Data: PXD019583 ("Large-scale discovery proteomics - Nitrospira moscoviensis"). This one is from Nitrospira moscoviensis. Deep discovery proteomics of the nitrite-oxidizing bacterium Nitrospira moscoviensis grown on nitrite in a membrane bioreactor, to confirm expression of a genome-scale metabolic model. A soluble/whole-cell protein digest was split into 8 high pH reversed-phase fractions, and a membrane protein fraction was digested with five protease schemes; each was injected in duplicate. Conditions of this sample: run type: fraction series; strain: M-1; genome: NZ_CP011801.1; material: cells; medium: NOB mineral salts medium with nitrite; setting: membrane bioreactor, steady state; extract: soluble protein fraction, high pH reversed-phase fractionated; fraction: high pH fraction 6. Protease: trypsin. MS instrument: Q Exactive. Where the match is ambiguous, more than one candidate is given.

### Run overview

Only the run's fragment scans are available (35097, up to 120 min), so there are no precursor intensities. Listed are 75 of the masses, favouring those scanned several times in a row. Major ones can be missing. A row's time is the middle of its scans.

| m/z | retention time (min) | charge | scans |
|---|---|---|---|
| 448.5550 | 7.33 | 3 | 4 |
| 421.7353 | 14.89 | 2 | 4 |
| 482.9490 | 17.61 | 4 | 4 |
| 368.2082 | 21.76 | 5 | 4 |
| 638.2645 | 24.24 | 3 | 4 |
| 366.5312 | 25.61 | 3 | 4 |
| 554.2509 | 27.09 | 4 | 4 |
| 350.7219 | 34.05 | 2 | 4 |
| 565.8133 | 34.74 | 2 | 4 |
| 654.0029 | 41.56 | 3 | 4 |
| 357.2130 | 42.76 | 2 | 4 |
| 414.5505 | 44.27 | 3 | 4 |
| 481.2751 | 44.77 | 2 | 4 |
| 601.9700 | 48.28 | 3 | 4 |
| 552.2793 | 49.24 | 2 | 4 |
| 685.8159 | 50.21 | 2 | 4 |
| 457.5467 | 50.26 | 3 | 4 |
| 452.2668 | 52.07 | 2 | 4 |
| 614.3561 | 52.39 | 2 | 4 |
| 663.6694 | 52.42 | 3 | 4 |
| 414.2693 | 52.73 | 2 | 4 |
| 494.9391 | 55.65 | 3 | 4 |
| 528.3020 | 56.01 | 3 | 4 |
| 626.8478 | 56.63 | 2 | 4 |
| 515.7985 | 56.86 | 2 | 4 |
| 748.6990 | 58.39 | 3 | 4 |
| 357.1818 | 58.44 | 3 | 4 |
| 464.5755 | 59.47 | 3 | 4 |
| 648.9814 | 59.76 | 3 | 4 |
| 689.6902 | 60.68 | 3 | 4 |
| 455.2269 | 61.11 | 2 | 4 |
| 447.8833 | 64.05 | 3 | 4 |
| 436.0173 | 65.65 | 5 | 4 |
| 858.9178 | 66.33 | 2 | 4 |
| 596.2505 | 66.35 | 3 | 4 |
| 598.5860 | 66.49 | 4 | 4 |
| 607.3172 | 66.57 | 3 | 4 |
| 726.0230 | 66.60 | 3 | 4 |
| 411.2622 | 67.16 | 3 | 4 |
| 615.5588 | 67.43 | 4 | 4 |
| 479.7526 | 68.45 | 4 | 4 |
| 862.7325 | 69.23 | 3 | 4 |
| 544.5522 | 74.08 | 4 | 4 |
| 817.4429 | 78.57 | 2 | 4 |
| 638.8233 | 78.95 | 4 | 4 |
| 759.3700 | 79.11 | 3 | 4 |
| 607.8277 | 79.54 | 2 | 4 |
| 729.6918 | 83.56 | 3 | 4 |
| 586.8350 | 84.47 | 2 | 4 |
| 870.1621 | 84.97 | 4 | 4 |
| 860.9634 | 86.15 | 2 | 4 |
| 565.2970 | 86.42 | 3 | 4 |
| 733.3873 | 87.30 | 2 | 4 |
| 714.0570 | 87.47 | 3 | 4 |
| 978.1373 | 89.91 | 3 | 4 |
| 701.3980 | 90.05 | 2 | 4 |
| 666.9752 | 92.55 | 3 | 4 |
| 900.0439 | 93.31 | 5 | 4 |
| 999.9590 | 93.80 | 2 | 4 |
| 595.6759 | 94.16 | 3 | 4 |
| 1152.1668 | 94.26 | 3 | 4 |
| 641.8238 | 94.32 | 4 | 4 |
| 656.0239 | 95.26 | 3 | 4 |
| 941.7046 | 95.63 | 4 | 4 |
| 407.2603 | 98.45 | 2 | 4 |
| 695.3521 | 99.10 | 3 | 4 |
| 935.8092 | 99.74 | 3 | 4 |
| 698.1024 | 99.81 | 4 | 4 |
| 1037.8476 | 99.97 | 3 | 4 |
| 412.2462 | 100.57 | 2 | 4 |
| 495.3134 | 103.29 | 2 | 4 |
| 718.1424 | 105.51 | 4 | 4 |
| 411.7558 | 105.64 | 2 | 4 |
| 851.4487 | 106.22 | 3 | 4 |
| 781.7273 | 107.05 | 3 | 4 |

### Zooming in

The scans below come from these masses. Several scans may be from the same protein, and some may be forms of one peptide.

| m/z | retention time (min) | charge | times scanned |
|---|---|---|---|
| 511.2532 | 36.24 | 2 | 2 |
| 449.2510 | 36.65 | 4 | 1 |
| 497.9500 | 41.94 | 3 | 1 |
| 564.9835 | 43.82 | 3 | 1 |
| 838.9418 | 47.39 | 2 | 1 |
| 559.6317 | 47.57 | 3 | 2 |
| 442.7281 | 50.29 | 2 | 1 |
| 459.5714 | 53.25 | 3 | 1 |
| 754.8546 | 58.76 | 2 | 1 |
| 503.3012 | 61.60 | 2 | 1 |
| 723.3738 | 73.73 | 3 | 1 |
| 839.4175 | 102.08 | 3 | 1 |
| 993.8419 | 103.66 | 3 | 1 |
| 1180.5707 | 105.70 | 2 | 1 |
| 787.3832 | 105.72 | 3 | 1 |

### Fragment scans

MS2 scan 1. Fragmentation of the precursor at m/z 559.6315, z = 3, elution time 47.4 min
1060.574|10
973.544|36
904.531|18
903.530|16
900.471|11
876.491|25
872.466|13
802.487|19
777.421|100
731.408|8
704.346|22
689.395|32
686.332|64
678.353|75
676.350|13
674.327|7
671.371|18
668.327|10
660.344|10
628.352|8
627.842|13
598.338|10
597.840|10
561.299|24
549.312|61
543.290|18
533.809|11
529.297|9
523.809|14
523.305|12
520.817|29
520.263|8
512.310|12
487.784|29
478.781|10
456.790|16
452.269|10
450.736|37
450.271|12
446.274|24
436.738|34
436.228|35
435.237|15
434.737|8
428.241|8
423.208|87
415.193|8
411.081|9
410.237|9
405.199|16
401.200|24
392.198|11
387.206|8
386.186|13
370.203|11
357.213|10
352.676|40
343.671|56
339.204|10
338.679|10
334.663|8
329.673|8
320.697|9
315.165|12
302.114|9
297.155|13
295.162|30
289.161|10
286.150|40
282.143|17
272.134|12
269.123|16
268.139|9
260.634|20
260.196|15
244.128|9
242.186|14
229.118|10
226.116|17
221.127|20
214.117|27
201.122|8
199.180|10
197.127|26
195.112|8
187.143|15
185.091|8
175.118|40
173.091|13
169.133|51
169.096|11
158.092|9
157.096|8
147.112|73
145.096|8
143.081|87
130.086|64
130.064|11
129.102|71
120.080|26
Assignments: 175.12 y(1) +R; 289.16 y(2) +N; 436.23 y(3) +F; 549.31 y(4) +L; 678.35 y(5) +E; 777.42 y(6) +V; 876.49 y(7) +V; 973.54 y(8) +P; 1060.57 y(9) +S; 627.84 y(11)²⁺ +PP; 286.15 b(2) +ER; 423.21 b(3) +H; 520.26 b(4) +P; 260.63 b(4)²⁺; 704.35 b(6) +PS; 352.68 b(6)²⁺; 401.20 b(7)²⁺ +P; 900.47 b(8) +V; 450.74 b(8)²⁺; 158.09 y(1)-NH3; 272.13 y(2)-NH3; 660.34 y(5)-H2O; 268.14 b(2)-H2O; 269.12 b(2)-NH3; 405.20 b(3)-H2O; 686.33 b(6)-H2O; 343.67 b(6)-H2O²⁺; 392.20 b(7)-H2O²⁺; 676.35 a(6); 872.47 a(8); 157.10 int(PS-CO); 169.13 int(PV-CO); 185.09 int(PS); 195.11 int(PP); 197.13 int(PV); 201.12 int(VE-CO); 229.12 int(VE); 282.14 int(PPS); 120.08 imm(F)
Suggested sequence: ERHPPSPVVELFNR - 0.99
Protein: SGNH hydrolase-type esterase domain-containing protein (NITMOv2_0347, A0A0K2G773)
Probably mixed in: AAATLKDWLK/2 at m/z 558.82, with 143.08 b(2); 147.11 y(1); 214.12 b(3); 260.20 y(2); 315.17 b(4); 446.27 y(3); 561.30 y(4); 671.37 b(7); 689.40 y(5); 903.53 y(7)

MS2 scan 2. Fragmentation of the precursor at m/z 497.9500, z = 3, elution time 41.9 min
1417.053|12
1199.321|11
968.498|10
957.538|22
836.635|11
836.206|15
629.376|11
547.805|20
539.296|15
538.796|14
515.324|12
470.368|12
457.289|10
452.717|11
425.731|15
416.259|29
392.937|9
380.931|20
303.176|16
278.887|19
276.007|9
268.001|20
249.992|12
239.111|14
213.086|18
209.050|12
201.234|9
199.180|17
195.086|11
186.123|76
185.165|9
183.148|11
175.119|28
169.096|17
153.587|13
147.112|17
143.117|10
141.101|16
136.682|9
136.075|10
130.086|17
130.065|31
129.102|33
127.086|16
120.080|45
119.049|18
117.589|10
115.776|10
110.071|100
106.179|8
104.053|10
Assignments: 175.12 y(1) +R; 303.18 y(2) +Q; 416.26 y(3) +I; 515.32 y(4) +V; 629.38 y(5) +N; 957.54 y(8) +TNL; 547.81 y(9)²⁺ +H; 538.80 b(10)²⁺; 539.30 y(9)-NH3²⁺; 186.12 a(2); 110.07 imm(H)
Suggested sequence: NVAIHTNLNVIQR - 0.99
Protein: histidine kinase (NITMOv2_2894, A0A0K2GEB0)

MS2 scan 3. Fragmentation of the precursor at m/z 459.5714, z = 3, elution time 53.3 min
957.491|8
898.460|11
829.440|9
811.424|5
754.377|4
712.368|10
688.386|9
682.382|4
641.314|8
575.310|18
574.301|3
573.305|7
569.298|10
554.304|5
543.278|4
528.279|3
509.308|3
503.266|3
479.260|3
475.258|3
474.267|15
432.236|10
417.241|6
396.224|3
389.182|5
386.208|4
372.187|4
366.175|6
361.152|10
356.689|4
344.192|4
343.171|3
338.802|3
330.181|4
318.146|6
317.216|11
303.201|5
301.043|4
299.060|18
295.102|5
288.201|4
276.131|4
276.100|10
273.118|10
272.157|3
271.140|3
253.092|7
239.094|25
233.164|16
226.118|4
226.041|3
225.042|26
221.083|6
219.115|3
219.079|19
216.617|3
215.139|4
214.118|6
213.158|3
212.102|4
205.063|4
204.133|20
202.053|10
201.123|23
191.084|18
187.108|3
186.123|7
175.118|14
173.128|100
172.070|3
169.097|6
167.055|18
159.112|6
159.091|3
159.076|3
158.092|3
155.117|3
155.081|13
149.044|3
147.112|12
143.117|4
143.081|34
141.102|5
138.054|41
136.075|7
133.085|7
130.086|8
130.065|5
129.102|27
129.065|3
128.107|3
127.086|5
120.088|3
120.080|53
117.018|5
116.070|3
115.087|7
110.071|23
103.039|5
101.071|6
Assignments: 147.11 y(1) +K; 204.13 y(2) +G; 317.22 y(3) +L; 159.11 y(3)²⁺; 432.24 y(4) +D; 569.30 y(5) +H; 682.38 y(6) +L; 829.44 y(7) +F; 479.26 y(9)²⁺ +GA; 201.12 b(2) +SL; 272.16 b(3) +A; 129.10 y(1)-H2O; 130.09 y(1)-NH3; 186.12 y(2)-H2O; 187.11 y(2)-NH3; 173.13 a(2); 276.10 int(AM(ox)G); 276.13 int(GAF); 366.18 int(LHD); 389.18 int(LAM(ox)G); 110.07 imm(H); 120.08 imm(F)
Suggested sequence: SLAM(ox)GAFLHDLGK at M+1 - 0.90 or SMFISVASHELR - 0.05
Another sequence also explains some of the peaks.
Protein: Putative Response regulator with HD domain (NITMOv2_1447, A0A0K2GAG8)
Probably mixed in: AAAM(ox)VLIITGNVGK/3 at m/z 458.60, with 143.08 b(2); 214.12 b(3); 303.20 y(3); 361.15 b(4); 417.24 y(4); 474.27 y(5); 573.31 b(6); 575.31 y(6)

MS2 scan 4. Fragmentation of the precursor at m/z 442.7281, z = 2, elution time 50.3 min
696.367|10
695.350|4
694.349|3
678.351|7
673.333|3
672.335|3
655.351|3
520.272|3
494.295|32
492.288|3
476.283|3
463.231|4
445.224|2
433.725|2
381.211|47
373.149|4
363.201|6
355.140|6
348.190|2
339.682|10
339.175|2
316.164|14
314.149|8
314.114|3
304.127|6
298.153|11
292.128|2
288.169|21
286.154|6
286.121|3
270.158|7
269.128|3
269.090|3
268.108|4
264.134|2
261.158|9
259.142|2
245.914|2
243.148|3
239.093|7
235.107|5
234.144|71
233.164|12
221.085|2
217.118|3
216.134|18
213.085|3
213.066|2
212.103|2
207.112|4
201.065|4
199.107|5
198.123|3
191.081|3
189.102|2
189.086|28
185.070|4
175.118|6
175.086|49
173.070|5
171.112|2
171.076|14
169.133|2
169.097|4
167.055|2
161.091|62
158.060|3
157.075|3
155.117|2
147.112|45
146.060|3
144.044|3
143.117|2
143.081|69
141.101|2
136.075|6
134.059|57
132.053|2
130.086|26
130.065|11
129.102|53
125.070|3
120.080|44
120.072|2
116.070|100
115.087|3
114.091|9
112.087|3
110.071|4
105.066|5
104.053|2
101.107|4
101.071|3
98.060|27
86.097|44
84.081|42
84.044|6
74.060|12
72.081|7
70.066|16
Assignments: 147.11 y(1) +K; 234.14 y(2) +S; 381.21 y(3) +F; 261.16 b(2) +IF; 129.10 y(1)-H2O; 130.09 y(1)-NH3; 216.13 y(2)-H2O; 217.12 y(2)-NH3; 363.20 y(3)-H2O; 243.15 b(2)-H2O; 233.16 a(2); 433.73 precursor-H2O²⁺; 84.04 imm(E-H2O); 84.08 imm(K-NH3); 86.10 imm(L/I); 101.11 imm(K); 120.08 imm(F)
Suggested sequence: IFNEFSK - 0.90
Protein: histidine kinase (NITMOv2_2894, A0A0K2GEB0)

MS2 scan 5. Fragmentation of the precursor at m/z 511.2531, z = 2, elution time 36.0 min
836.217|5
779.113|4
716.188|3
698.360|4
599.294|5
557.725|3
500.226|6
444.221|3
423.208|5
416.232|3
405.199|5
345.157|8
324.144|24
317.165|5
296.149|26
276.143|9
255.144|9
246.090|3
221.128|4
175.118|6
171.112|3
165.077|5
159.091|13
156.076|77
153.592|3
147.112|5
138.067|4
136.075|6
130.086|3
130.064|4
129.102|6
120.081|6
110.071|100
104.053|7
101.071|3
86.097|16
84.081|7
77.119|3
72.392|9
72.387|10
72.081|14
Assignments: 156.08 y(1) +H; 255.14 y(2) +V; 500.23 y(5) +GGM; 599.29 y(6) +V; 698.36 y(7) +V; 324.14 b(2) +HW; 423.21 b(3) +V; 138.07 y(1)-H2O; 405.20 b(3)-H2O; 296.15 a(2); 246.09 int(GGM); 345.16 int(VGGM); 72.08 imm(V); 104.05 imm(M); 110.07 imm(H); 159.09 imm(W)
Suggested sequence: HWVVGGMVH - 0.99
Protein: Methyltransferase domain-containing protein (NITMOv2_1081, A0A0K2GAA0)

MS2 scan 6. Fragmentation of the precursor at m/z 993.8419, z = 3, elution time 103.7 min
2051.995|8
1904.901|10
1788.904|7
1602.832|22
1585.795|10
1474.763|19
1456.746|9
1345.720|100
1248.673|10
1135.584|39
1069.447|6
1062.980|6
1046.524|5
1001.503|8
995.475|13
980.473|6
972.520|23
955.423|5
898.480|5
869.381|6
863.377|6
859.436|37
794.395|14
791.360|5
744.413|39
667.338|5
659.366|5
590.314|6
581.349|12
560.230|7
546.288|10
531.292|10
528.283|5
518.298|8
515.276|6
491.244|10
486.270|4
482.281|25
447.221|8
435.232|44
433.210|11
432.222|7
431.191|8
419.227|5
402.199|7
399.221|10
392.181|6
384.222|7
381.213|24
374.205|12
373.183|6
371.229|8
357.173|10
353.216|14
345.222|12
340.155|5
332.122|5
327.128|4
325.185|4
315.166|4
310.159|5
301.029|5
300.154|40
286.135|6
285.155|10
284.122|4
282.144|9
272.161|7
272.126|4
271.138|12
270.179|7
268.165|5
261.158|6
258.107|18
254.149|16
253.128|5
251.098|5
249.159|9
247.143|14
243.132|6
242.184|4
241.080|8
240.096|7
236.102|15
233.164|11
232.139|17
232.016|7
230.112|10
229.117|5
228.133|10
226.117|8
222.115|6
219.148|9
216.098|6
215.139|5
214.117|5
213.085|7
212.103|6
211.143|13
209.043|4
Assignments: 232.14 y(2) +GR; 345.22 y(3) +L; 482.28 y(4) +H; 581.35 y(5) +V; 744.41 y(6) +Y; 859.44 y(7) +D; 972.52 y(8) +I; 1135.58 y(9) +Y; 1248.67 y(10) +I; 1345.72 y(11) +P; 1474.76 y(12) +E; 1602.83 y(13) +Q; 1788.90 y(15) +SV; 300.15 b(3) +EGI; 399.22 b(4) +V; 546.29 b(5) +F; 659.37 b(6) +L; 1456.75 y(12)-H2O; 1585.80 y(13)-NH3; 282.14 b(3)-H2O; 381.21 b(4)-H2O; 528.28 b(5)-H2O; 272.16 a(3); 371.23 a(4); 518.30 a(5); 211.14 int(PI); 214.12 int(NV); 219.15 int(VF-CO); 228.13 int(VQ); 229.12 int(ID); 230.11 int(QE-CO); 233.16 int(FL-CO); 240.10 int(QE-H2O); 247.14 int(VF); 258.11 int(QE); 261.16 int(FL); 270.18 int(GIV); 271.14 int(GNV); 285.16 int(LGN); 315.17 int(SVQ); 357.17 int(VQE); 374.21 int(PIY); 384.22 int(LGNV); 392.18 int(YID); 432.22 int(FLGN); 491.24 int(IDYV)
Suggested sequence: EGIVFLGNVFDSVQEPIYIDYVHLGR - 0.99
Protein: SGNH hydrolase-type esterase domain-containing protein (NITMOv2_0347, A0A0K2G773)

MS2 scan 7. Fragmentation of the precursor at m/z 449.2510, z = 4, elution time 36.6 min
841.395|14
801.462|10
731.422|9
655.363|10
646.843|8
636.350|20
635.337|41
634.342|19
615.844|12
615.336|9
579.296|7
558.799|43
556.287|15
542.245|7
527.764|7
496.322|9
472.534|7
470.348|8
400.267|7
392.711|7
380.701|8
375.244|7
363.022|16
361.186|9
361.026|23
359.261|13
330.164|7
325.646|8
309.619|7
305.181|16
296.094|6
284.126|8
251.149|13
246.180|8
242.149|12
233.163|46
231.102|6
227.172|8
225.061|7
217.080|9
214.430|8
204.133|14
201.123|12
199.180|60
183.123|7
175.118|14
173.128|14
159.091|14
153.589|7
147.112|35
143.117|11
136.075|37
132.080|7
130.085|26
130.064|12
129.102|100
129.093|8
Assignments: -
Suggested sequence: no peptide assigned

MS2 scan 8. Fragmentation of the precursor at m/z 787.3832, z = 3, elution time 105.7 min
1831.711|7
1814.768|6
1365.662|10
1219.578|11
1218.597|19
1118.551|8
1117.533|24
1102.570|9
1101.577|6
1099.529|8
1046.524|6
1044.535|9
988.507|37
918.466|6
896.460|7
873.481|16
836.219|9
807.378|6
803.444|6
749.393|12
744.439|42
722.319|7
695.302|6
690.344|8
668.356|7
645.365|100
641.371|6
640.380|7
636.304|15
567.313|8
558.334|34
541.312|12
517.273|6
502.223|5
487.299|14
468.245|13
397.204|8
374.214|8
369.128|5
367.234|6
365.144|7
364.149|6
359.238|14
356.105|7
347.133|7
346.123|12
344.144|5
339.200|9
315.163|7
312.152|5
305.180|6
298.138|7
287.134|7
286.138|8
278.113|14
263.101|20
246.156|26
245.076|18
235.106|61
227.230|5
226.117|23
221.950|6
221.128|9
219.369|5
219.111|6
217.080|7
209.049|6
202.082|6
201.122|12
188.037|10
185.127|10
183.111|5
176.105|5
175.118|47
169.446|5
Assignments: 175.12 y(1) +R; 246.16 y(2) +A; 359.24 y(3) +L; 487.30 y(4) +Q; 558.33 y(5) +A; 645.37 y(6) +S; 744.44 y(7) +V; 873.48 y(8) +E; 988.51 y(9) +D; 1117.53 y(10) +E; 1218.60 y(11) +T; 1365.66 y(12) +F; 263.10 b(2) +DF; 541.31 y(5)-NH3; 1099.53 y(10)-H2O; 722.32 b(6)-H2O; 235.11 a(2); 183.11 int(SL-H2O); 185.13 int(LA); 201.12 int(SL); 202.08 int(NS); 217.08 int(ED-CO); 219.11 int(AF); 245.08 int(ED); 278.11 int(YN); 287.13 int(SAQ); 315.16 int(NSL); 344.14 int(DEV); 346.12 int(TED); 347.13 int(YNS-H2O); 365.14 int(YNS)
Suggested sequence: DFYNSLLAAFTEDEVSAQLAR - 0.99
Protein: Methyltransferase domain-containing protein (NITMOv2_1081, A0A0K2GAA0)
Probably mixed in: LGDISYWGPEAEFFIFDQAR/3 at m/z 787.71, with 286.14 b(3); 374.21 y(3); 636.30 y(5); 749.39 y(6); 896.46 y(7)

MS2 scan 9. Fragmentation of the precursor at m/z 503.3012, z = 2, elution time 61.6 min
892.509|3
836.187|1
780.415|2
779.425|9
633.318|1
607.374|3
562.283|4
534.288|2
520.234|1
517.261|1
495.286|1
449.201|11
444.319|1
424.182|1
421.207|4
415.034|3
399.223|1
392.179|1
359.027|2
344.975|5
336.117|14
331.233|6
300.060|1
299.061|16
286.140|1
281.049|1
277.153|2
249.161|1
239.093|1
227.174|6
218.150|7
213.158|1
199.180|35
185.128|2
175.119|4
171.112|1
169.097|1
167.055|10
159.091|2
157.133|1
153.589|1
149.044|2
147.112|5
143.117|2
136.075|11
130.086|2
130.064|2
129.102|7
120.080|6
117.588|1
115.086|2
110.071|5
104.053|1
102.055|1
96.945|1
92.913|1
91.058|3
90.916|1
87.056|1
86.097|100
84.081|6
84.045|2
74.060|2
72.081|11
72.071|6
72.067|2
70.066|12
Assignments: 147.11 y(1) +K; 218.15 y(2) +A; 331.23 y(3) +I; 444.32 y(4) +L; 607.37 y(5) +Y; 779.43 y(7) +GD; 892.51 y(8) +L; 227.17 b(2) +LL; 399.22 b(4) +GD; 562.28 b(5) +Y; 129.10 y(1)-H2O; 130.09 y(1)-NH3; 199.18 a(2); 534.29 a(5); 143.12 int(LG-CO); 157.13 int(IA-CO); 171.11 int(LG); 185.13 int(IA); 249.16 int(YL-CO); 277.15 int(YL); 286.14 int(LGD); 336.12 int(GDY); 392.18 int(DYL); 449.20 int(LGDY); 84.08 imm(K-NH3); 86.10 imm(L/I); 136.08 imm(Y)
Suggested sequence: LLGDYLIAK - 0.99
Protein: SGNH hydrolase-type esterase domain-containing protein (NITMOv2_0347, A0A0K2G773)

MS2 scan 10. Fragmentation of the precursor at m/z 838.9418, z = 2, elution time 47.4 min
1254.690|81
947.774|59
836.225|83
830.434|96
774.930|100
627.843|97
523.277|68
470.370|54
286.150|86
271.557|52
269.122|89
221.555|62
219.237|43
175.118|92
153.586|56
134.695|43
The same neutral mass as scan 1, at another charge and at about the same time. Shared peaks include that scan's b(2), y(1) and y(11)²⁺.
Assignments: 175.12 y(1) +R; 1254.69 y(11); 627.84 y(11)²⁺; 286.15 b(2) +ER; 269.12 b(2)-NH3; 830.43 precursor-NH3²⁺
Suggested sequence: ERHPPSPVVELFNR - 0.60
Protein: SGNH hydrolase-type esterase domain-containing protein (NITMOv2_0347, A0A0K2G773), if the peptide is right

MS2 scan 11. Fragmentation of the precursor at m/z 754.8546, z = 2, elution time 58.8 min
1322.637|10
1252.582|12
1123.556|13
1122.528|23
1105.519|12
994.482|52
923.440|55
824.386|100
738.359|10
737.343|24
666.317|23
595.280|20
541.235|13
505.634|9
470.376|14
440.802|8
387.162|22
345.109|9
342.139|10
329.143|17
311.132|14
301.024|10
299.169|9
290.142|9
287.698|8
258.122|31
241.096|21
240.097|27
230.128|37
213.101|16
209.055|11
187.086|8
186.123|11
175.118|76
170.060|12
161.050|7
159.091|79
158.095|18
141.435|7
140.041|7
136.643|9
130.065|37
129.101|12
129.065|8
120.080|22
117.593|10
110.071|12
Assignments: 175.12 y(1) +R; 290.14 y(2) +D; 595.28 y(5) +GFT; 666.32 y(6) +A; 737.34 y(7) +A; 824.39 y(8) +S; 923.44 y(9) +V; 994.48 y(10) +A; 1122.53 y(11) +Q; 1322.64 y(13) +AE; 258.12 b(2) +WA; 387.16 b(3) +E; 158.10 y(1)-NH3; 1105.52 y(11)-NH3; 230.13 a(2); 129.07 int(AG); 299.17 int(QAV); 311.13 int(AEQ-H2O); 329.14 int(AEQ); 120.08 imm(F); 159.09 imm(W)
Suggested sequence: WAEQAVSAAGFTDR - 0.99
Protein: Methyltransferase domain-containing protein (NITMOv2_1081, A0A0K2GAA0)

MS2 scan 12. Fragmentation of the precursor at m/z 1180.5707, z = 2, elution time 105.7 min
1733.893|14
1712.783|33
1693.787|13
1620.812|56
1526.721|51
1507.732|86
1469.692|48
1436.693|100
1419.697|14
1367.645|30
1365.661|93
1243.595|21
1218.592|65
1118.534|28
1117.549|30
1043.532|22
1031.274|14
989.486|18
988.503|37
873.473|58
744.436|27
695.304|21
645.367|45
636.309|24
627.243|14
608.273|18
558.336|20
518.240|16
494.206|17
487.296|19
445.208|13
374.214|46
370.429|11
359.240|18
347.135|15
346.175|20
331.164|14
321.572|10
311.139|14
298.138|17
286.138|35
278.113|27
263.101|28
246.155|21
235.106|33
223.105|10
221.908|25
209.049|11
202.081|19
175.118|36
The same neutral mass as scan 8, in a different charge state and at about the same time. The peaks in common include that scan's y(5), y(6), y(7), y(8), y(9), y(10), y(11) and y(12).
Assignments: 175.12 y(1) +R; 246.16 y(2) +A; 359.24 y(3) +L; 487.30 y(4) +Q; 558.34 y(5) +A; 645.37 y(6) +S; 744.44 y(7) +V; 873.47 y(8) +E; 988.50 y(9) +D; 1117.55 y(10) +E; 1218.59 y(11) +T; 1365.66 y(12) +F; 1436.69 y(13) +A; 1507.73 y(14) +A; 1620.81 y(15) +L; 1733.89 y(16) +L; 263.10 b(2) +DF; 627.24 b(5) +YNS; 1243.60 b(11); 235.11 a(2); 202.08 int(NS); 278.11 int(YN); 311.14 int(FY)
Suggested sequence: DFYNSLLAAFTEDEVSAQLAR - 0.99
Protein: Methyltransferase domain-containing protein (NITMOv2_1081, A0A0K2GAA0)

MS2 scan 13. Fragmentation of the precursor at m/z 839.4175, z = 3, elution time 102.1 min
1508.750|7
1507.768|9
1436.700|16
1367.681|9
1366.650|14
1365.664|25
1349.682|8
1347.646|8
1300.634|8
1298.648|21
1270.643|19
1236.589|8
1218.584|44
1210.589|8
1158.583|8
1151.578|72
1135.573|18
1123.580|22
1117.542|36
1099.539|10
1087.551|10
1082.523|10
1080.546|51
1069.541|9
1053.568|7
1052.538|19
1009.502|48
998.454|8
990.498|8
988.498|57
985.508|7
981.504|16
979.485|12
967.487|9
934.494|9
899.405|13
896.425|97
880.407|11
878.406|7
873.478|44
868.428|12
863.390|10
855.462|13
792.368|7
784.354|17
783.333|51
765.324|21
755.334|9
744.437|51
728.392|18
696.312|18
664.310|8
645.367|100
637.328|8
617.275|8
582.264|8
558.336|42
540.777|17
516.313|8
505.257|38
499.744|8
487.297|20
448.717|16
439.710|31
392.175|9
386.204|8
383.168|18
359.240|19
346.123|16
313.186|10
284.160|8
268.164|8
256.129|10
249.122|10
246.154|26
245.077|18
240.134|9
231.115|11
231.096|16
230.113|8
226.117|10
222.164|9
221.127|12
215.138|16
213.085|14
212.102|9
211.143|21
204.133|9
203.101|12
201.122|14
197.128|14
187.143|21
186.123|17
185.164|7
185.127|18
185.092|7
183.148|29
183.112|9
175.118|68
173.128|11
Relative to scan 8, the neutral mass is about 156.10 Da heavier. Recurring here: scan 8's y(5), y(6), y(7), y(8), y(9), y(10), y(11) and y(12).
Assignments: 175.12 y(1) +R; 246.15 y(2) +A; 359.24 y(3) +L; 487.30 y(4) +Q; 558.34 y(5) +A; 645.37 y(6) +S; 744.44 y(7) +V; 873.48 y(8) +E; 988.50 y(9) +D; 1117.54 y(10) +E; 1218.58 y(11) +T; 1365.66 y(12) +F; 1436.70 y(13) +A; 582.26 b(4); 696.31 b(5) +N; 783.33 b(6) +S; 392.18 b(6)²⁺; 896.43 b(7) +L; 448.72 b(7)²⁺; 1009.50 b(8) +L; 505.26 b(8)²⁺; 1080.55 b(9) +A; 540.78 b(9)²⁺; 1151.58 b(10) +A; 1298.65 b(11) +F; 855.46 y(8)-H2O; 1099.54 y(10)-H2O; 1347.65 y(12)-H2O; 765.32 b(6)-H2O; 383.17 b(6)-H2O²⁺; 878.41 b(7)-H2O; 439.71 b(7)-H2O²⁺; 868.43 a(7); 1123.58 a(10); 173.13 int(SL-CO); 183.11 int(SL-H2O); 185.13 int(LA); 201.12 int(SL); 203.10 int(TE-CO); 213.09 int(TE-H2O); 221.13 int(FT-CO); 231.10 int(TE); 245.08 int(ED); 249.12 int(FT); 313.19 int(AQL); 346.12 int(TED); 386.20 int(VSAQ)
Suggested sequence: RDFYNSLLAAFTEDEVSAQLAR - 0.99
Protein: Methyltransferase domain-containing protein (NITMOv2_1081, A0A0K2GAA0)

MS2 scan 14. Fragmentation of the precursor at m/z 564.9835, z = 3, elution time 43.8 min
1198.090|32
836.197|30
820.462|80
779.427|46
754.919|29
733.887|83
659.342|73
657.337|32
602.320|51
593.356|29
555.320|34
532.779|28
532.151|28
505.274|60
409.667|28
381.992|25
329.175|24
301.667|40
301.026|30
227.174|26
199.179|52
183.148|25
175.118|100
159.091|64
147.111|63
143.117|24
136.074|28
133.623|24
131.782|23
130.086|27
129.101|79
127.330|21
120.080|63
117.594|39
Assignments: 175.12 y(1) +R; 505.27 y(5); 602.32 y(6) +P; 301.67 y(6)²⁺; 659.34 y(7) +G; 733.89 y(15)²⁺; 227.17 b(2) +LL; 820.46 b(8); 199.18 a(2)
Suggested sequence: LLGPRPADLTGPSTAAR - 0.90
Protein: Putative Cytochrome c55x (NITMOv2_3963, A0A0K2GIA5)

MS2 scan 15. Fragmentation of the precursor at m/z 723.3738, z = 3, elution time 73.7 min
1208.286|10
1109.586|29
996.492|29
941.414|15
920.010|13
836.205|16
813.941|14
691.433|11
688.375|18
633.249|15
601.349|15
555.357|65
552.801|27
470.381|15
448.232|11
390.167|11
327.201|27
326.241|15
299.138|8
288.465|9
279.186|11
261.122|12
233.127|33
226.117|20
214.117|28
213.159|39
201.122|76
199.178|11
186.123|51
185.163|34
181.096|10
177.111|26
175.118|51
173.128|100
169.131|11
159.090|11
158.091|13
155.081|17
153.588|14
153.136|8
Assignments: 175.12 y(1) +R; 601.35 y(5); 688.38 y(6) +S; 996.49 y(9) +NGH; 1109.59 y(10) +I; 201.12 b(2) +TV; 158.09 y(1)-NH3; 173.13 a(2); 633.25 int(PYEQD)
Suggested sequence: TVLPYEQDIINGHSPVMVR - 0.90
Protein: SGNH hydrolase-type esterase domain-containing protein (NITMOv2_0347, A0A0K2G773)

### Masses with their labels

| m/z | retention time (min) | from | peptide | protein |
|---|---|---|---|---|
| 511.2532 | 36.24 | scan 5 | HWVVGGMVH | Methyltransferase domain-containing protein (A0A0K2GAA0) |
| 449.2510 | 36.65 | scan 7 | unknown | - |
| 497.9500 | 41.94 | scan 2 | NVAIHTNLNVIQR | histidine kinase (A0A0K2GEB0) |
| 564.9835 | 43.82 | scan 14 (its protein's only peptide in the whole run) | LLGPRPADLTGPSTAAR | Putative Cytochrome c55x (A0A0K2GIA5) (rests on one peptide) |
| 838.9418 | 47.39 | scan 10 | ERHPPSPVVELFNR (uncertain) | SGNH hydrolase-type esterase domain-containing protein (A0A0K2G773), if the peptide is right |
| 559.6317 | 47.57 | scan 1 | ERHPPSPVVELFNR | SGNH hydrolase-type esterase domain-containing protein (A0A0K2G773) |
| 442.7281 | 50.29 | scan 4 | IFNEFSK | histidine kinase (A0A0K2GEB0) |
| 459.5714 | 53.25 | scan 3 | SLAM(ox)GAFLHDLGK at M+1 | Putative Response regulator with HD domain (A0A0K2GAG8) |
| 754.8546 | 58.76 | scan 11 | WAEQAVSAAGFTDR | Methyltransferase domain-containing protein (A0A0K2GAA0) |
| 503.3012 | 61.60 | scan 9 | LLGDYLIAK | SGNH hydrolase-type esterase domain-containing protein (A0A0K2G773) |
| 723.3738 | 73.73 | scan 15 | TVLPYEQDIINGHSPVMVR | SGNH hydrolase-type esterase domain-containing protein (A0A0K2G773) |
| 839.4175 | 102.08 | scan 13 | RDFYNSLLAAFTEDEVSAQLAR | Methyltransferase domain-containing protein (A0A0K2GAA0) |
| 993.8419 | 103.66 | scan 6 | EGIVFLGNVFDSVQEPIYIDYVHLGR | SGNH hydrolase-type esterase domain-containing protein (A0A0K2G773) |
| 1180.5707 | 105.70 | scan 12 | DFYNSLLAAFTEDEVSAQLAR | Methyltransferase domain-containing protein (A0A0K2GAA0) |
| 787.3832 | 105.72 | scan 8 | DFYNSLLAAFTEDEVSAQLAR | Methyltransferase domain-containing protein (A0A0K2GAA0) |

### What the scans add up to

- Scans 1, 6, 9 and 15: 4 peptides of SGNH hydrolase-type esterase domain-containing protein (NITMOv2_0347, A0A0K2G773). These scans cover residues 215-228, 233-241, 303-321 and 340-365 of its 397 residues. Scan 10 may belong here too.
- Scans 2 and 4: 2 peptides of histidine kinase (NITMOv2_2894, A0A0K2GEB0). These scans cover residues 321-333 and 708-714 of its 780 residues.
- Scans 5, 8, 11, 12 and 13: 4 peptides of Methyltransferase domain-containing protein (NITMOv2_1081, A0A0K2GAA0). These scans cover residues 82-95, 175-196 and 211-219 of its 219 residues.